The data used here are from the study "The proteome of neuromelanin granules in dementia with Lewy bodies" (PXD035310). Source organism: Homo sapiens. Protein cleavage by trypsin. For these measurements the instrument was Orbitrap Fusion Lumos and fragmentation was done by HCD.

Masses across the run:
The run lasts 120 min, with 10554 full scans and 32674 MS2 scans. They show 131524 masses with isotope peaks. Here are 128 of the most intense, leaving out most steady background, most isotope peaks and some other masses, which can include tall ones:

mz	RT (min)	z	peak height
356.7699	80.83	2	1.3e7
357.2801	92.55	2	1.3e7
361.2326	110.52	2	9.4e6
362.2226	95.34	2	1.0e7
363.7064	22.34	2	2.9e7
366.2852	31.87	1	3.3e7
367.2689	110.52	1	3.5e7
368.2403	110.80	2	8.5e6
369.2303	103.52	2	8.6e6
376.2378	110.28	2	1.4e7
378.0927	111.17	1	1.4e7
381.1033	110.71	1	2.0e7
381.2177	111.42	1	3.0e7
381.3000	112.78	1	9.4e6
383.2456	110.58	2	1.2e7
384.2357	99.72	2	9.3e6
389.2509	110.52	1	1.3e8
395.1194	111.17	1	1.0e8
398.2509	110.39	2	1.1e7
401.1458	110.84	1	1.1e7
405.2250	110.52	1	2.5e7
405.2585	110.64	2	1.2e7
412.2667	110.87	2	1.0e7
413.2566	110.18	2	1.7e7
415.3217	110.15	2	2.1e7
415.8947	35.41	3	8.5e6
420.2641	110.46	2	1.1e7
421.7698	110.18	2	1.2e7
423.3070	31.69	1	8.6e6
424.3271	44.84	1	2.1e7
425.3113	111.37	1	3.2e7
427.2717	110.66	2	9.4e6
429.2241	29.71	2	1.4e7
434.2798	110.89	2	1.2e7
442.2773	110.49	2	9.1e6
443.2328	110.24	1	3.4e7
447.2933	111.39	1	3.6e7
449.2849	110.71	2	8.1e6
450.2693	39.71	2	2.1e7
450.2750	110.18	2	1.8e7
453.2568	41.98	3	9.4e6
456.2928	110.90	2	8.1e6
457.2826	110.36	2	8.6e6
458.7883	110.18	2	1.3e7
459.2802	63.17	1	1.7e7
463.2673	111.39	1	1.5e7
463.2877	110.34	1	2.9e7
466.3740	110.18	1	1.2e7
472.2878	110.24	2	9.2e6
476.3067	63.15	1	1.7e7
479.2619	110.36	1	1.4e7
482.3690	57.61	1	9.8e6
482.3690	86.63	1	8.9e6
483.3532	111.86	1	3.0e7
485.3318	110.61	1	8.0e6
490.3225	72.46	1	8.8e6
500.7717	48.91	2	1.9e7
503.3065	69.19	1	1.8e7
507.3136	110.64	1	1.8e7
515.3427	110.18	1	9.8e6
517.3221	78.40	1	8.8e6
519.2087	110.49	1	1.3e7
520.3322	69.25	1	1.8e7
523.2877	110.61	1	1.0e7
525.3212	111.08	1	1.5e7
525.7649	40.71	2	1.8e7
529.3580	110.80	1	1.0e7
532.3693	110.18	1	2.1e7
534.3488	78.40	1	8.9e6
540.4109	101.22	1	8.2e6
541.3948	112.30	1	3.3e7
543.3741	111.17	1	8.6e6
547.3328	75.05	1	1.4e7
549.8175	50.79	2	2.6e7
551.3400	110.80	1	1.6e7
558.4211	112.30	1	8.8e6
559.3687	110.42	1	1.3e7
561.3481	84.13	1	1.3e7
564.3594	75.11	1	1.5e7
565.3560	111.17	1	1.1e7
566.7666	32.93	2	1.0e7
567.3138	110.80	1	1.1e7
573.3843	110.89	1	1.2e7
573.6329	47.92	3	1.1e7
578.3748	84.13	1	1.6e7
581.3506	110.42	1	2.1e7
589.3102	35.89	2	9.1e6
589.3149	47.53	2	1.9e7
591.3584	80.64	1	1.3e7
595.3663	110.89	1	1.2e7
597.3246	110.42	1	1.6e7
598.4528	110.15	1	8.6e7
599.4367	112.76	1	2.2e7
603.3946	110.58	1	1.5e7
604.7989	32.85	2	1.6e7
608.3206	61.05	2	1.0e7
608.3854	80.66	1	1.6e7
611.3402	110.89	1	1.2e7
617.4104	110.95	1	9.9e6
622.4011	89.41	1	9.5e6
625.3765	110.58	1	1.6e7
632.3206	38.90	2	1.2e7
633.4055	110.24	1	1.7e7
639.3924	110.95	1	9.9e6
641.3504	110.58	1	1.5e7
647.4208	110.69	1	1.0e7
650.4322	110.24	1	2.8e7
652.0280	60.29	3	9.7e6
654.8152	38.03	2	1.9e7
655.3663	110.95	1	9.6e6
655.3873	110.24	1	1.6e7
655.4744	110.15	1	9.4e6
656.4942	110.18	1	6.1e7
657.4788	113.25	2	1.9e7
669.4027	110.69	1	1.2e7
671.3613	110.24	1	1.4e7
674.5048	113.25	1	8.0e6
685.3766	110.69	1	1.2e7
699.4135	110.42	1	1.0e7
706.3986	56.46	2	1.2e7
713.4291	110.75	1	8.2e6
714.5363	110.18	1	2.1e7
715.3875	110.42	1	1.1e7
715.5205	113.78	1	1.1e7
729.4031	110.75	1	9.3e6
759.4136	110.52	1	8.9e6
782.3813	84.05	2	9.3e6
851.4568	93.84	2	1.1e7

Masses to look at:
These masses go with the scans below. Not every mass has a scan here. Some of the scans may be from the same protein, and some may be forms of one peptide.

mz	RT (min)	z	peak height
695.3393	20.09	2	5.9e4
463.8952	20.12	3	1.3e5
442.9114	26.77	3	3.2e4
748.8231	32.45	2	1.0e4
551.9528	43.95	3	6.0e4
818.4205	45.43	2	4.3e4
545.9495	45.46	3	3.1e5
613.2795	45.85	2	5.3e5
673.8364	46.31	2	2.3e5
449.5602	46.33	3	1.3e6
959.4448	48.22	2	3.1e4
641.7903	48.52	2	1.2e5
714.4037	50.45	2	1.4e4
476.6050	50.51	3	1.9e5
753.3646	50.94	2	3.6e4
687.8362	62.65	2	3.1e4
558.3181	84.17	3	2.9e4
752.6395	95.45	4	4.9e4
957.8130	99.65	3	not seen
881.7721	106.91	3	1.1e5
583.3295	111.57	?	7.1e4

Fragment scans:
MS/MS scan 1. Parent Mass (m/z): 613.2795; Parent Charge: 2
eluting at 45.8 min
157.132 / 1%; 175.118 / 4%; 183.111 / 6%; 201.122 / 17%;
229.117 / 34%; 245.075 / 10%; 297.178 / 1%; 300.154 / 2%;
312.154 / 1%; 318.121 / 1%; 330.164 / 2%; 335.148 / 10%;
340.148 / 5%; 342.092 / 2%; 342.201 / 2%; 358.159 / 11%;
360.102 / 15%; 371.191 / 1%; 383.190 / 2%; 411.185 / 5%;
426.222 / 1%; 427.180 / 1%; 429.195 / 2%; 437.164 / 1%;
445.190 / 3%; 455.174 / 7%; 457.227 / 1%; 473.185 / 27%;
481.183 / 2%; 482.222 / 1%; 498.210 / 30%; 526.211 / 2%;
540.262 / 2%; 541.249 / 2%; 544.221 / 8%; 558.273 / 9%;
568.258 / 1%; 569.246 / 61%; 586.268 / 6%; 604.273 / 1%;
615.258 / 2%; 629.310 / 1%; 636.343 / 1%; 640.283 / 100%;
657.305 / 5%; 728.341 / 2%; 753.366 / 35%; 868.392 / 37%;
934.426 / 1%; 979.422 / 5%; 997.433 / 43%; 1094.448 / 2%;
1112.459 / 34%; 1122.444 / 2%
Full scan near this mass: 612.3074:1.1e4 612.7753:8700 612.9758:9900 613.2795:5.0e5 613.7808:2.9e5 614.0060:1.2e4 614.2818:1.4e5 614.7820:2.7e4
Peak annotations: 175.12 = y1 +R, 335.15 = y2 +C(cam), 498.21 = y3 +Y, 569.25 = y4 +A, 640.28 = y5 +A, 753.37 = y6 +L, 868.39 = y7 +D, 997.43 = y8 +E, 1112.46 = y9 +D, 229.12 = b2 +LD, 358.16 = b3 +E, 473.19 = b4 +D, 586.27 = b5 +L, 657.31 = b6 +A, 728.34 = b7 +A, 318.12 = y2-17, 481.18 = y3-17, 979.42 = y8-18, 1094.45 = y9-18, 340.15 = b3-18, 455.17 = b4-18, 568.26 = b5-18, 201.12 = a2, 330.16 = a3, 445.19 = a4, 558.27 = a5, 629.31 = a6, 604.27 = precursor-18^2, 245.08 = int DE, 300.15 = int DLA, 342.09 = int DED-18, 360.10 = int DED, 371.19 = int DLAA, 429.20 = int EDLA
Top candidate: LDEDLAAYC(cam)R
Confidence in the match: firm
Protein: 2',3'-cyclic-nucleotide 3'-phosphodiesterase (CNP, P09543)

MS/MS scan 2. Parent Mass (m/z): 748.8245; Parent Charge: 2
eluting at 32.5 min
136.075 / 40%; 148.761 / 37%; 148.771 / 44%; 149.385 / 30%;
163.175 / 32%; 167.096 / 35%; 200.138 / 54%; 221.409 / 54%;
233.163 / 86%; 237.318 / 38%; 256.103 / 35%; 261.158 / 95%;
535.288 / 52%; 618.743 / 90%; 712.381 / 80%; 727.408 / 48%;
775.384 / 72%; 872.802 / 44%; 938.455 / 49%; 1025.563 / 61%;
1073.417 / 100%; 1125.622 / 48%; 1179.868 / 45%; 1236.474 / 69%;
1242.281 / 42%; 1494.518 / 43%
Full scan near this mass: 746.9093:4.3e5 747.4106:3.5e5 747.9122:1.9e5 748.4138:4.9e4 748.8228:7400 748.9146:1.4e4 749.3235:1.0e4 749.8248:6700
Peak annotations: 1073.42 = y10, 618.74 = y11^2 +Y, 261.16 = b2 +LF, 1236.47 = b11, 233.16 = a2, 136.08 = immonium Y
Top candidate: LFYGM(ox)SSDTAM(ox)NK
Confidence in the match: good
Protein: GMP reductase 1 (GMPR, P36959)

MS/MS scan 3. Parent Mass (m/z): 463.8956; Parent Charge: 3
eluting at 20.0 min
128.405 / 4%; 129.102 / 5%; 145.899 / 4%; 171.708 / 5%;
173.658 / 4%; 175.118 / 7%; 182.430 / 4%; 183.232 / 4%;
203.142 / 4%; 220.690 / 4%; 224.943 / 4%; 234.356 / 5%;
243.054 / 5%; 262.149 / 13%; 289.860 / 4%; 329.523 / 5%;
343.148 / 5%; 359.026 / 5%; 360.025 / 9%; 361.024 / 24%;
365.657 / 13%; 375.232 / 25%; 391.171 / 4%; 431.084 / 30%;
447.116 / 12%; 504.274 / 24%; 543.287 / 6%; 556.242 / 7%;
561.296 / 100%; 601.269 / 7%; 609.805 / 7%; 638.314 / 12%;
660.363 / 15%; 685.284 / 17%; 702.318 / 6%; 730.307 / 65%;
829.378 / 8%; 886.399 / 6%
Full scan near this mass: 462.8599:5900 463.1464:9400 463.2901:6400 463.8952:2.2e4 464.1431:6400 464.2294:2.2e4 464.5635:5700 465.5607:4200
Peak annotations: 175.12 = y1 +R, 262.15 = y2 +S, 375.23 = y3 +L, 504.27 = y4 +E, 561.30 = y5 +G, 660.36 = y6 +V, 609.81 = y11^2, 638.31 = y12^2 +G, 601.27 = b6, 730.31 = b7 +E, 365.66 = b7^2, 829.38 = b8 +V, 886.40 = b9 +G, 543.29 = y5-18
Top candidate: (cam)-GGSRGEEVGELSR
Confidence in the match: good
Protein: 2',3'-cyclic-nucleotide 3'-phosphodiesterase (CNP, P09543)

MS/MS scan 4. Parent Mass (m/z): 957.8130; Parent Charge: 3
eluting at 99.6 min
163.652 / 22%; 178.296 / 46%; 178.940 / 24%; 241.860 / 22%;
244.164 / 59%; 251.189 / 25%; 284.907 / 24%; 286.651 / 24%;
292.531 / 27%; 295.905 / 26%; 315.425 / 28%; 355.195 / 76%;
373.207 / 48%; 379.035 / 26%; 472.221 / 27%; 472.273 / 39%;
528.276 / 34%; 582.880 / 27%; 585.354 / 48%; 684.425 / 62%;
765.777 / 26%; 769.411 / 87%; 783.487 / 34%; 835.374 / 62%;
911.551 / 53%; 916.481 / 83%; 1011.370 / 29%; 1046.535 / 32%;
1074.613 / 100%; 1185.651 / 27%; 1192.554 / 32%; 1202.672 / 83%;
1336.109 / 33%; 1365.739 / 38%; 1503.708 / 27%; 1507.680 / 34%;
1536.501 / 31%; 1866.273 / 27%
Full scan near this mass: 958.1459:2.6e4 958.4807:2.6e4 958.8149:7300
Peak annotations: 244.16 = y2 +PK, 373.21 = y3 +E, 472.27 = y4 +V, 585.35 = y5 +L, 684.43 = y6 +V, 783.49 = y7 +V, 911.55 = y8 +Q, 1074.61 = y9 +Y, 1202.67 = y10 +Q, 1365.74 = y11 +Y, 528.28 = b4, 769.41 = b6 +QL, 916.48 = b7 +F, 1192.55 = b9 +EM(ox), 835.37 = b13^2, 355.20 = y3-18, 1185.65 = y10-17
Top candidate: ERLEQLFEM(ox)ADQYQYQVVLVEPK
Confidence in the match: firm
Protein: 2',3'-cyclic-nucleotide 3'-phosphodiesterase (CNP, P09543)

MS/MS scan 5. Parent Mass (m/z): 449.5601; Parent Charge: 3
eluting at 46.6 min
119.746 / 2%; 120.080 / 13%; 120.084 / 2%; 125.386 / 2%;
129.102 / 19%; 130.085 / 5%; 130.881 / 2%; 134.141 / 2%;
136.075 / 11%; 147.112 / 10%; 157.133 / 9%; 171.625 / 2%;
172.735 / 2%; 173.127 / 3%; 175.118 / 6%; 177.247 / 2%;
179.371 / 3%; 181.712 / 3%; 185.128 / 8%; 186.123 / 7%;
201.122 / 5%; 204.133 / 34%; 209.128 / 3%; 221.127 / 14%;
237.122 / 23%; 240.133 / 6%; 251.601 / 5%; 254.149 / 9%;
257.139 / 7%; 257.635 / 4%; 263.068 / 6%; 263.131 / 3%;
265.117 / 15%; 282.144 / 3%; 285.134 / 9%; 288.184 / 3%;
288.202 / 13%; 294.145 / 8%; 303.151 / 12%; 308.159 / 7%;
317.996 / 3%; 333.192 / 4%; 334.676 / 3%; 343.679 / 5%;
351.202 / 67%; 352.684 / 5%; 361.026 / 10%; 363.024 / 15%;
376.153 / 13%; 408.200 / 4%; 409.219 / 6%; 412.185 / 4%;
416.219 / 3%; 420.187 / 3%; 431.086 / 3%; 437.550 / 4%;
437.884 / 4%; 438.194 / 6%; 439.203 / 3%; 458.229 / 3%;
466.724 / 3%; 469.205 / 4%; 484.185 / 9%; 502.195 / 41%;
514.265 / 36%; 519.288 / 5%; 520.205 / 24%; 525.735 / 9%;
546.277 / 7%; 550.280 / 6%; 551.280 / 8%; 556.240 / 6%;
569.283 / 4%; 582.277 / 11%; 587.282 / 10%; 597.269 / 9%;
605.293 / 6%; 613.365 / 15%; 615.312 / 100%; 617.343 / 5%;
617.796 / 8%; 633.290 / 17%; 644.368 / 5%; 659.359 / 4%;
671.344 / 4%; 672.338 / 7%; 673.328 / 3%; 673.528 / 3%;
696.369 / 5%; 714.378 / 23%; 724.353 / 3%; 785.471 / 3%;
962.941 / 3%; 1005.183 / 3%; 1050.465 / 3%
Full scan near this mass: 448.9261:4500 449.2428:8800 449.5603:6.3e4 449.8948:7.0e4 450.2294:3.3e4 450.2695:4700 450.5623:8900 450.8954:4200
Peak annotations: 147.11 = y1 +K, 204.13 = y2 +G, 351.20 = y3 +F, 514.27 = y4 +Y, 257.64 = y4^2, 615.31 = y5 +T, 308.16 = y5^2, 714.38 = y6 +V, 520.21 = b4, 633.29 = b5 +L, 129.10 = y1-18, 130.09 = y1-17, 186.12 = y2-18, 333.19 = y3-18, 696.37 = y6-18, 240.13 = b2-18, 502.20 = b4-18, 251.60 = b4-18^2, 408.20 = b7-18^2, 605.29 = a5, 173.13 = int VT-28, 201.12 = int VT, 237.12 = int TY-28, 263.07 = int M(ox)D, 265.12 = int TY, 376.15 = int M(ox)DL, 412.19 = int TYF, 469.21 = int TYFG, 120.08 = immonium F, 136.08 = immonium Y
Top candidate: EKM(ox)DLVTYFGK
Confidence in the match: firm
Protein: 2',3'-cyclic-nucleotide 3'-phosphodiesterase (CNP, P09543)

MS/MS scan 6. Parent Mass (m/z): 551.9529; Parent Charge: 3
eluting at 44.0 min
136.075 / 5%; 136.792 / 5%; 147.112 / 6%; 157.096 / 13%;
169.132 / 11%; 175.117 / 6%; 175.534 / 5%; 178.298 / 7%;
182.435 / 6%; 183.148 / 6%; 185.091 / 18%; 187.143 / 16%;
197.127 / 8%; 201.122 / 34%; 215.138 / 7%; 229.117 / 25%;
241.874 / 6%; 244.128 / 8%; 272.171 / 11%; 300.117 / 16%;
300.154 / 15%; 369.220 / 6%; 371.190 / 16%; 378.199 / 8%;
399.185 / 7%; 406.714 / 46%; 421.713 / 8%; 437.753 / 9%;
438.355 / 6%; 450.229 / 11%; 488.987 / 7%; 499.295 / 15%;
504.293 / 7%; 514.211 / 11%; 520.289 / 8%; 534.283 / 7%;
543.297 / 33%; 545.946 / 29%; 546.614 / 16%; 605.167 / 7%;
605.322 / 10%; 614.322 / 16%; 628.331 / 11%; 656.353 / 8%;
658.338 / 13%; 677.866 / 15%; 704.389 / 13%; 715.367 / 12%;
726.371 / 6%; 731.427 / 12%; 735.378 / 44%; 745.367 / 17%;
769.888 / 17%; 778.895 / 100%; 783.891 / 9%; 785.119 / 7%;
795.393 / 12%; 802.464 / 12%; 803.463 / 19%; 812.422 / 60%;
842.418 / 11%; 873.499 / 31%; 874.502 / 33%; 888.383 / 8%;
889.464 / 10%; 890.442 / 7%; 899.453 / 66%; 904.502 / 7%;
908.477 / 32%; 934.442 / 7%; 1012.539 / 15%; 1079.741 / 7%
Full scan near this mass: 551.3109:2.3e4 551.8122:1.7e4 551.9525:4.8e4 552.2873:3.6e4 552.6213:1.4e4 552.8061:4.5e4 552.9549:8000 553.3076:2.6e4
Peak annotations: 175.12 = y1 +R, 272.17 = y2 +P, 499.30 = y4 +NL, 614.32 = y5 +D, 715.37 = y6 +T, 812.42 = y7 +P, 406.71 = y7^2, 899.45 = y8 +S, 450.23 = y8^2, 1012.54 = y9 +L, 628.33 = y11^2 +DK, 677.87 = y12^2 +V, 735.38 = y13^2 +D, 778.90 = y14^2 +S, 185.09 = b2 +PS, 300.12 = b3 +D, 399.19 = b4 +V, 514.21 = b5 +D, 378.20 = b7^2 +KL, 842.42 = b8 +S, 421.71 = b8^2, 795.39 = y7-17, 726.37 = y13-18^2, 769.89 = y14-18^2, 157.10 = a2, 371.19 = a4, 545.95 = precursor-18^3, 201.12 = int LS, 244.13 = int DK
Top candidate: PSDVDKLSPTDNLPR
Confidence in the match: firm
Protein: 2',3'-cyclic-nucleotide 3'-phosphodiesterase (CNP, P09543)

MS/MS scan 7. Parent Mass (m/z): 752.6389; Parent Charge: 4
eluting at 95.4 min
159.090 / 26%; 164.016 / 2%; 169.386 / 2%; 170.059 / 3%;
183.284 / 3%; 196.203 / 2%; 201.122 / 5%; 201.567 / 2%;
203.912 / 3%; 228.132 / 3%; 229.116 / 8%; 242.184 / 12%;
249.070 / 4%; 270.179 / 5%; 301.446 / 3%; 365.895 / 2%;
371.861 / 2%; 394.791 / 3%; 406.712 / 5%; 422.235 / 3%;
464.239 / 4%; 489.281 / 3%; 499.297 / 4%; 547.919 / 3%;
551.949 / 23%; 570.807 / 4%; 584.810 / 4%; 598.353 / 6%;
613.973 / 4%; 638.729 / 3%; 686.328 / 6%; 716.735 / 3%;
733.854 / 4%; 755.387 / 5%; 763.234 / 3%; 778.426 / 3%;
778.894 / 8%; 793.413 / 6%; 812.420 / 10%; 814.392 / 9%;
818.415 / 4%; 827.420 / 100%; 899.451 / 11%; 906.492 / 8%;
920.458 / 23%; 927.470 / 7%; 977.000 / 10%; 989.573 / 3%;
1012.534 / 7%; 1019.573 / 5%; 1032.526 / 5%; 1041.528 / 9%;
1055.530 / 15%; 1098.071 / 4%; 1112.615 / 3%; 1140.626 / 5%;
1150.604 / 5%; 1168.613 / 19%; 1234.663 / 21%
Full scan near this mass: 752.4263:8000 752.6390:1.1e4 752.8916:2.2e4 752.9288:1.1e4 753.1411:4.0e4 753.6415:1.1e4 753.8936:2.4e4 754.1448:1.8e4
Relative to scan 6, this peptide measures about 1353.69 Da heavier. Shared peaks include that scan's y4, y7, y7^2, y8, y9 and y14^2.
Peak annotations: 499.30 = y4, 812.42 = y7 +PTD, 406.71 = y7^2, 899.45 = y8 +S, 1012.53 = y9 +L, 1140.63 = y10 +K, 778.89 = y14^2, 827.42 = y15^2 +P, 551.95 = y15^3, 920.46 = y16^2 +W, 613.97 = y16^3, 977.00 = y17^2 +L, 229.12 = b2 +VE, 686.33 = b6, 814.39 = b7 +Q, 927.47 = b8 +L, 1055.53 = b9 +Q, 1168.61 = b10 +L, 818.42 = y15-18^2, 1150.60 = b10-18, 201.12 = a2, 228.13 = int NL, 242.18 = int KL, 159.09 = immonium W
Top candidate: VELSEQQLQLWPSDVDKLSPTDNLPR
Confidence in the match: firm
Protein: 2',3'-cyclic-nucleotide 3'-phosphodiesterase (CNP, P09543)

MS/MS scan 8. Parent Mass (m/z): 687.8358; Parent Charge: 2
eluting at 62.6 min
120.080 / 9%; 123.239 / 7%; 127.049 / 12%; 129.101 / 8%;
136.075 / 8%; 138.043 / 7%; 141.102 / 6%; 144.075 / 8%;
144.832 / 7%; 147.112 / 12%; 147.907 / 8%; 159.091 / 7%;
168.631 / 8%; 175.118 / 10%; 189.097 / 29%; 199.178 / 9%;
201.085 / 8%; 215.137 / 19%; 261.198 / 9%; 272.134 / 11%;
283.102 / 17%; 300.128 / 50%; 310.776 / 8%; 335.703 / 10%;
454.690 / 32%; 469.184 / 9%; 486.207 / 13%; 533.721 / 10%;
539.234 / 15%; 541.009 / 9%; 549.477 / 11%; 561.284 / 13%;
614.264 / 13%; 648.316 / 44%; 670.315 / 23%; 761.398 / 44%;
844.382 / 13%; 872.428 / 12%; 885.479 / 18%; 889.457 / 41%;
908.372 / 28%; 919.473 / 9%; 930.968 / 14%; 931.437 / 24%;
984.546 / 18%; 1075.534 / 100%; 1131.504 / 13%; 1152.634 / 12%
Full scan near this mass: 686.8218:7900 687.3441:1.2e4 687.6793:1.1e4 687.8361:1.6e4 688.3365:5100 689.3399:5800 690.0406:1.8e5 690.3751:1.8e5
Peak annotations: 147.11 = y1 +K, 561.28 = y5, 648.32 = y6 +S, 761.40 = y7 +L, 889.46 = y8 +Q, 1075.53 = y9 +W, 300.13 = b2 +(cam)-NQ, 486.21 = b3 +W, 614.26 = b4 +Q, 129.10 = y1-18, 872.43 = y8-17, 283.10 = b2-17, 469.18 = b3-17, 144.08 = a1, 272.13 = a2, 159.09 = immonium W
Top candidate: (cam)-NQWQLSADDLK
Confidence in the match: fair
Protein: 2',3'-cyclic-nucleotide 3'-phosphodiesterase (CNP, P09543), if the peptide is right

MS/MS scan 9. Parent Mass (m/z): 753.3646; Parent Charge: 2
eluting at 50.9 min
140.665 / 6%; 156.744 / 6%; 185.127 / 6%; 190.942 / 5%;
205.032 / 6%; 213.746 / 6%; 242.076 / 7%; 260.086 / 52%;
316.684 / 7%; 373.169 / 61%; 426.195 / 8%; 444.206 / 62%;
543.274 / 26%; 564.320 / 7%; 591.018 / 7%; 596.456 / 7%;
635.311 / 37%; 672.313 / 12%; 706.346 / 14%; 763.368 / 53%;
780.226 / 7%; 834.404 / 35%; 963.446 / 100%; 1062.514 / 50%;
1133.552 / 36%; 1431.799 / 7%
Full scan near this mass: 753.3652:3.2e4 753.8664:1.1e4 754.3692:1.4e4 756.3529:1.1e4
Peak annotations: 635.31 = y5, 706.35 = y6 +A, 763.37 = y7 +G, 834.40 = y8 +A, 963.45 = y9 +E, 1062.51 = y10 +V, 1133.55 = y11 +A, 260.09 = b2 +(cam)-SD, 373.17 = b3 +L, 444.21 = b4 +A, 543.27 = b5 +V, 672.31 = b6 +E, 242.08 = b2-18, 426.20 = b4-18, 185.13 = int LA
Top candidate: (cam)-SDLAVEAGAPYAER
Confidence in the match: fair
Protein: Immunoglobulin superfamily member 8 (IGSF8, Q969P0), if the peptide is right

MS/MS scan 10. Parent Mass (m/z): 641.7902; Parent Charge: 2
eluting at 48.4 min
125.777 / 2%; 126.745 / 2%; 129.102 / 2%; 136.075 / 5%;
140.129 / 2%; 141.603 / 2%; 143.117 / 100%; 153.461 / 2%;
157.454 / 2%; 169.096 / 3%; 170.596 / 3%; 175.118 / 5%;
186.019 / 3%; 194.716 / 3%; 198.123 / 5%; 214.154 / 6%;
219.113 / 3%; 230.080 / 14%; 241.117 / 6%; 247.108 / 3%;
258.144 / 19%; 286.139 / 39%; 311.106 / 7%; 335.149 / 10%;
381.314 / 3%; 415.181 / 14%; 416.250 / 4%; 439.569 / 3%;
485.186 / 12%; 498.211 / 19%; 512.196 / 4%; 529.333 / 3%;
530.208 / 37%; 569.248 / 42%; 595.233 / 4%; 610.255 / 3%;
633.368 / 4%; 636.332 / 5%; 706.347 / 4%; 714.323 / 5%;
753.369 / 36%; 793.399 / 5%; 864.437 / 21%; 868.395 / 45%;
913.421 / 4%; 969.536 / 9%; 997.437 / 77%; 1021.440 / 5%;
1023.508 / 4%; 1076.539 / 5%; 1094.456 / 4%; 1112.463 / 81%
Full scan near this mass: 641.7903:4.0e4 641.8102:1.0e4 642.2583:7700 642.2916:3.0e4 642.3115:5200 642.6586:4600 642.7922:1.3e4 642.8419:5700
Against scan 1, this peptide measures about 57.02 Da heavier. Shared peaks include scan 1's y1, y2, y3, y4, y6, y7, y8 and y9. Moved by the same mass: that scan's b2 to 286.14, b3 to 415.18, b4 to 530.21, b6 to 714.32.
Peak annotations: 175.12 = y1 +R, 335.15 = y2 +C(cam), 498.21 = y3 +Y, 569.25 = y4 +A, 753.37 = y6 +LA, 868.40 = y7 +D, 997.44 = y8 +E, 1112.46 = y9 +D, 286.14 = b2 +(cam)-LD, 415.18 = b3 +E, 530.21 = b4 +D, 714.32 = b6 +LA, 1094.46 = y9-18, 512.20 = b4-18, 143.12 = a1, 258.14 = a2, 136.08 = immonium Y
Top candidate: (cam)-LDEDLAAYC(cam)R
Confidence in the match: good
Protein: 2',3'-cyclic-nucleotide 3'-phosphodiesterase (CNP, P09543)

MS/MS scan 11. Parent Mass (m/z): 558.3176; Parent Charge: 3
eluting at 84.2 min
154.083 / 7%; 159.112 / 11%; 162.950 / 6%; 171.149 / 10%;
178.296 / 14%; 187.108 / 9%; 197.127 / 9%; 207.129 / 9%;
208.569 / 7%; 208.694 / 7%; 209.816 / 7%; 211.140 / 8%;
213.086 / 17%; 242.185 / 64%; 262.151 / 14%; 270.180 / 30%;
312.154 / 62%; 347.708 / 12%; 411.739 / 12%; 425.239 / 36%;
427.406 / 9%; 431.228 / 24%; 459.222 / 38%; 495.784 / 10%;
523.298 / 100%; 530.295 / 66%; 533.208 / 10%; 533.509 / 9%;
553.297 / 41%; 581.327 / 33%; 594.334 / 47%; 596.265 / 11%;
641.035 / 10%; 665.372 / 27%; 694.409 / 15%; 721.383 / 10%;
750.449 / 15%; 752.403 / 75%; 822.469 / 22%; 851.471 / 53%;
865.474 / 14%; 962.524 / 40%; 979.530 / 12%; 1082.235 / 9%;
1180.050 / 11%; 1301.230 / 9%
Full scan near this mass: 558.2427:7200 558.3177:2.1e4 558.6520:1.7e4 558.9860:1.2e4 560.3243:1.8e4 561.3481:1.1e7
Peak annotations: no ion series assigned
Top candidate: none found

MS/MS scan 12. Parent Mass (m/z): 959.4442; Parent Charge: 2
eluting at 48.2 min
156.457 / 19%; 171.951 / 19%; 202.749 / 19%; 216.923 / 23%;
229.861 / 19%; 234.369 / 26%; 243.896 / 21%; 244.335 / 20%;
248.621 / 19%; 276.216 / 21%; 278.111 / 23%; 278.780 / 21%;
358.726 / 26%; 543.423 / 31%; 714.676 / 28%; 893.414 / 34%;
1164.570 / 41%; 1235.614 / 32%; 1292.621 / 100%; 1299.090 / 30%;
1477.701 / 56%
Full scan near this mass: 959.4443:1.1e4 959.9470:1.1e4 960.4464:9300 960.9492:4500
Peak annotations: 893.41 = y9, 1164.57 = y12 +GTL, 1292.62 = y14 +GA, 1477.70 = y16 +GQ, 278.11 = b3 +GYG
Top candidate: GYGYGQGAGTLSTDKGESLG
Confidence in the match: good
Protein: Cysteine and glycine-rich protein 1 (CSRP1, P21291)

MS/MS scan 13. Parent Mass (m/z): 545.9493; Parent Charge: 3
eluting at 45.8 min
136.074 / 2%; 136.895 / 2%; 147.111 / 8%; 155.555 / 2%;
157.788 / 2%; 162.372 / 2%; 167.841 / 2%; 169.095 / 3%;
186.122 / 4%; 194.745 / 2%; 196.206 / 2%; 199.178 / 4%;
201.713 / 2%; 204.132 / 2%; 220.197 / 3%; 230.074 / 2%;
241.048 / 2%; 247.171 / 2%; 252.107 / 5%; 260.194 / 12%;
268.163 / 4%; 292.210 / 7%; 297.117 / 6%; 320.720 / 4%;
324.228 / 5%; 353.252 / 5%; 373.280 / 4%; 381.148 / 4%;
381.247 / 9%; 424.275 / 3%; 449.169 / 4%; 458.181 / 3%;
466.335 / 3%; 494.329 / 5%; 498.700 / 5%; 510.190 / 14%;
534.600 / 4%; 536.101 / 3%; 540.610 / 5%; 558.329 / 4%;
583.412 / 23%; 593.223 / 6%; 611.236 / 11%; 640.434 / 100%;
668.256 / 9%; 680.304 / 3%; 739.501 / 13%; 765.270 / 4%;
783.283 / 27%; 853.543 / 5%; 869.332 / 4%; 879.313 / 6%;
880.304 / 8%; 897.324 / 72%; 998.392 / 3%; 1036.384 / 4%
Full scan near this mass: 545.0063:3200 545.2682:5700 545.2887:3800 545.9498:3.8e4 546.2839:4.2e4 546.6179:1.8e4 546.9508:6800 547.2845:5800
Peak annotations: 147.11 = y1 +K, 260.19 = y2 +I, 373.28 = y3 +I, 583.41 = y5 +PL, 292.21 = y5^2, 640.43 = y6 +G, 320.72 = y6^2, 739.50 = y7 +V, 853.54 = y8 +N, 252.11 = b2 +HN, 381.15 = b3 +E, 510.19 = b4 +E, 611.24 = b5 +T, 668.26 = b6 +G, 783.28 = b7 +D, 897.32 = b8 +N, 449.17 = b8^2, 498.70 = b9^2 +V, 593.22 = b5-18, 297.12 = b5-18^2, 765.27 = b7-18, 879.31 = b8-18, 880.30 = b8-17, 1036.38 = b10-17, 680.30 = b13-17^2, 869.33 = a8, 230.07 = int DN, 268.16 = int GPL, 324.23 = int PLI, 381.25 = int GPLI
Top candidate: HNEETGDNVGPLIIK
Confidence in the match: firm
Protein: CDGSH iron-sulfur domain-containing protein 1 (CISD1, Q9NZ45)

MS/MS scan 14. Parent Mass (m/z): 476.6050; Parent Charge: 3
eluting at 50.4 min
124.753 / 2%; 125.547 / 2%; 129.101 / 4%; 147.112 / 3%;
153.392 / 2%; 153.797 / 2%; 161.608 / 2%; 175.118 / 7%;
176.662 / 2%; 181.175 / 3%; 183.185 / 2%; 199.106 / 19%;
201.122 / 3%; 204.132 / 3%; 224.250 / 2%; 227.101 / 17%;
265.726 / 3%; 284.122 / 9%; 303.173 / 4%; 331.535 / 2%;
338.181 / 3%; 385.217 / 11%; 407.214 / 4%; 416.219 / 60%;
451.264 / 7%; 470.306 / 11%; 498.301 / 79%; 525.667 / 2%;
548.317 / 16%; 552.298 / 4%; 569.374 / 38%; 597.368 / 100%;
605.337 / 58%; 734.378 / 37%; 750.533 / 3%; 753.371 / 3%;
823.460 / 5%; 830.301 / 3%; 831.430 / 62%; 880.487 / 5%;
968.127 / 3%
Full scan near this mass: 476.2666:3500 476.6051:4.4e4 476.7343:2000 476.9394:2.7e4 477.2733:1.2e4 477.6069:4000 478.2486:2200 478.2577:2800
Peak annotations: 175.12 = y1 +R, 338.18 = y2 +Y, 451.26 = y3 +L, 548.32 = y4 +P, 605.34 = y5 +G, 303.17 = y5^2, 734.38 = y6 +E, 831.43 = y7 +P, 416.22 = y7^2, 385.22 = b3 +REV, 498.30 = b4 +L, 597.37 = b5 +V, 823.46 = b7 +PE, 880.49 = b8 +G, 407.21 = y7-18^2, 470.31 = a4, 569.37 = a5, 199.11 = int PE-28, 227.10 = int PE, 284.12 = int PEG
Top candidate: REVLVPEGPLYR
Confidence in the match: firm
Protein: Immunoglobulin superfamily member 8 (IGSF8, Q969P0)

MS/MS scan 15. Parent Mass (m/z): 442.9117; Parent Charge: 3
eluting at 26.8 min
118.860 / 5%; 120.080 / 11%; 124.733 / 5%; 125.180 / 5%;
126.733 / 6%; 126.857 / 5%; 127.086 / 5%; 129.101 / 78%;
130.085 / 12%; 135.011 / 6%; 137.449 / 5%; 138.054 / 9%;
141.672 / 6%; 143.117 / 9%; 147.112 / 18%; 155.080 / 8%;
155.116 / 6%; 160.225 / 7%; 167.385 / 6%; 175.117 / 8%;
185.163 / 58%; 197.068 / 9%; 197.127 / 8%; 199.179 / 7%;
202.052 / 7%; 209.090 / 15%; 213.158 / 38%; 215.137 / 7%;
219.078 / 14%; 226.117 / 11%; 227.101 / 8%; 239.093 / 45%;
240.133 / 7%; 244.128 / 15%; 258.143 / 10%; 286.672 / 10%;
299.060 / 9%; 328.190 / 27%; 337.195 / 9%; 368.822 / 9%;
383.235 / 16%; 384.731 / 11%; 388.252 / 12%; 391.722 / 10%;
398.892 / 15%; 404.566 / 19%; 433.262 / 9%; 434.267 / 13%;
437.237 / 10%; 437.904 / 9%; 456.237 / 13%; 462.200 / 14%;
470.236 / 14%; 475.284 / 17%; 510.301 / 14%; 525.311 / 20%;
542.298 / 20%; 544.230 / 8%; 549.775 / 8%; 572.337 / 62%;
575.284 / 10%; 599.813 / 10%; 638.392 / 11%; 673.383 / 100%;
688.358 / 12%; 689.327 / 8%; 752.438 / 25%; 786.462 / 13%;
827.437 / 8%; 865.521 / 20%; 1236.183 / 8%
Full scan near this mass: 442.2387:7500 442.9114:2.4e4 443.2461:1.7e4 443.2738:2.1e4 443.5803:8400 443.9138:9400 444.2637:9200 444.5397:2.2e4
Peak annotations: 147.11 = y1 +K, 388.25 = y3 +IQ, 525.31 = y4 +H, 638.39 = y5 +L, 752.44 = y6 +N, 865.52 = y7 +I, 433.26 = y7^2, 542.30 = y9^2 +AM(ox), 404.57 = y10^3 +K, 244.13 = b2 +N(deam)K, 462.20 = b4 +AM(ox), 575.28 = b5 +I, 689.33 = b6 +N, 470.24 = b8^2 +LH, 129.10 = y1-18, 130.09 = y1-17, 258.14 = y2-17, 510.30 = y9-64^2, 226.12 = b2-18, 227.10 = b2-17, 437.24 = precursor-17^3
Top candidate: N(deam)KAM(ox)INLHIQK
Confidence in the match: firm
Protein: CDGSH iron-sulfur domain-containing protein 1 (CISD1, Q9NZ45)

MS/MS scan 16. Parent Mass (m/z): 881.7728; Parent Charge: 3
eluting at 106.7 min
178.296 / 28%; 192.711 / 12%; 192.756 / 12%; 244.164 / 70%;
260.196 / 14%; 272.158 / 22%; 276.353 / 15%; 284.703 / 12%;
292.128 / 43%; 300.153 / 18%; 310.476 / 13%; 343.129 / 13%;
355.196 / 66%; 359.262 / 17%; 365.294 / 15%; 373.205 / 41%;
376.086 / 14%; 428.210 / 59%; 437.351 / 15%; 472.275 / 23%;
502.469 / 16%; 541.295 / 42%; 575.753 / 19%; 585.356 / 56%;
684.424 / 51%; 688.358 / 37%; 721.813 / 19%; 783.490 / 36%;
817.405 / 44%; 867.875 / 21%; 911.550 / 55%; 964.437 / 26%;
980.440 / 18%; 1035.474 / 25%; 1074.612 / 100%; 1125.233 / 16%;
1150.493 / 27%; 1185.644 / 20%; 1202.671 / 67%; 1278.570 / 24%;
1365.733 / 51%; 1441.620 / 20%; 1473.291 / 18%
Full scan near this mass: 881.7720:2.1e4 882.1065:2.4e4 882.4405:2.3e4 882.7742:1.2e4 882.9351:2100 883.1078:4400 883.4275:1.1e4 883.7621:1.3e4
Against scan 4, this peptide measures about 228.12 Da lighter. Shared peaks include scan 4's y4, y5, y6, y7, y8, y9, y10 and y11. Shifted by that mass: that scan's b4 to 300.15 (b2 here), b6 to 541.30 (b4 here), b7 to 688.36 (b5 here), b9 to 964.44 (b7 here).
Peak annotations: 244.16 = y2 +PK, 373.21 = y3 +E, 472.28 = y4 +V, 585.36 = y5 +L, 684.42 = y6 +V, 783.49 = y7 +V, 911.55 = y8 +Q, 1074.61 = y9 +Y, 1202.67 = y10 +Q, 1365.73 = y11 +Y, 300.15 = b2 +(cam)-LE, 428.21 = b3 +Q, 541.30 = b4 +L, 688.36 = b5 +F, 817.41 = b6 +E, 964.44 = b7 +M(ox), 1035.47 = b8 +A, 1150.49 = b9 +D, 1278.57 = b10 +Q, 1441.62 = b11 +Y, 355.20 = y3-18, 1185.64 = y10-17, 272.16 = a2, 292.13 = int QY
Top candidate: (cam)-LEQLFEM(ox)ADQYQYQVVLVEPK
Confidence in the match: tentative
Competing matches: LE(cam)QLFEM(ox)ADQYQYQVVLVEPK (speculative)
Protein: 2',3'-cyclic-nucleotide 3'-phosphodiesterase (CNP, P09543), if the peptide is right

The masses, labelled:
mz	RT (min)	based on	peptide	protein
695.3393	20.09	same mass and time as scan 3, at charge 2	(cam)-GGSRGEEVGELSR	CNP
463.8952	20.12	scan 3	(cam)-GGSRGEEVGELSR	CNP
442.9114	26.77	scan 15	N(deam)KAM(ox)INLHIQK	CISD1
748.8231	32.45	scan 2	LFYGM(ox)SSDTAM(ox)NK	GMPR
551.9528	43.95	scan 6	PSDVDKLSPTDNLPR	CNP
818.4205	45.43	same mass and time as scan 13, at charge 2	HNEETGDNVGPLIIK	CISD1
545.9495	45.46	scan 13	HNEETGDNVGPLIIK	CISD1
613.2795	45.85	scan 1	LDEDLAAYC(cam)R	CNP
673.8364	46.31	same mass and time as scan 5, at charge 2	EKM(ox)DLVTYFGK	CNP
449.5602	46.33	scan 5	EKM(ox)DLVTYFGK	CNP
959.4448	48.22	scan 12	GYGYGQGAGTLSTDKGESLG	CSRP1
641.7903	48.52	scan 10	(cam)-LDEDLAAYC(cam)R	CNP
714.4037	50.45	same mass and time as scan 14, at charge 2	REVLVPEGPLYR	IGSF8
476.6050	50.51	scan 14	REVLVPEGPLYR	IGSF8
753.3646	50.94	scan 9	(cam)-SDLAVEAGAPYAER (uncertain)	IGSF8, if the peptide is right
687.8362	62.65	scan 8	(cam)-NQWQLSADDLK (uncertain)	CNP, if the peptide is right
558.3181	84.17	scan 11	unassigned	-
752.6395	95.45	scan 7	VELSEQQLQLWPSDVDKLSPTDNLPR	CNP
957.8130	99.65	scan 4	ERLEQLFEM(ox)ADQYQYQVVLVEPK	CNP
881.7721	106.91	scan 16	(cam)-LEQLFEM(ox)ADQYQYQVVLVEPK (uncertain)	CNP, if the peptide is right
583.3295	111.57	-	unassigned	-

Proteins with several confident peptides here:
- Scans 1, 3, 4, 5, 6, 7 and 10: 6 peptides of 2',3'-cyclic-nucleotide 3'-phosphodiesterase (CNP, P09543). These scans cover residues 103-112, 129-151, 234-244, 300-325 and 357-369 of its 421 residues. Scans 8 and 16 may belong here too.
- Scans 13 and 15: 2 peptides of CDGSH iron-sulfur domain-containing protein 1 (CISD1, Q9NZ45). These scans cover residues 41-51 and 90-104 of its 108 residues.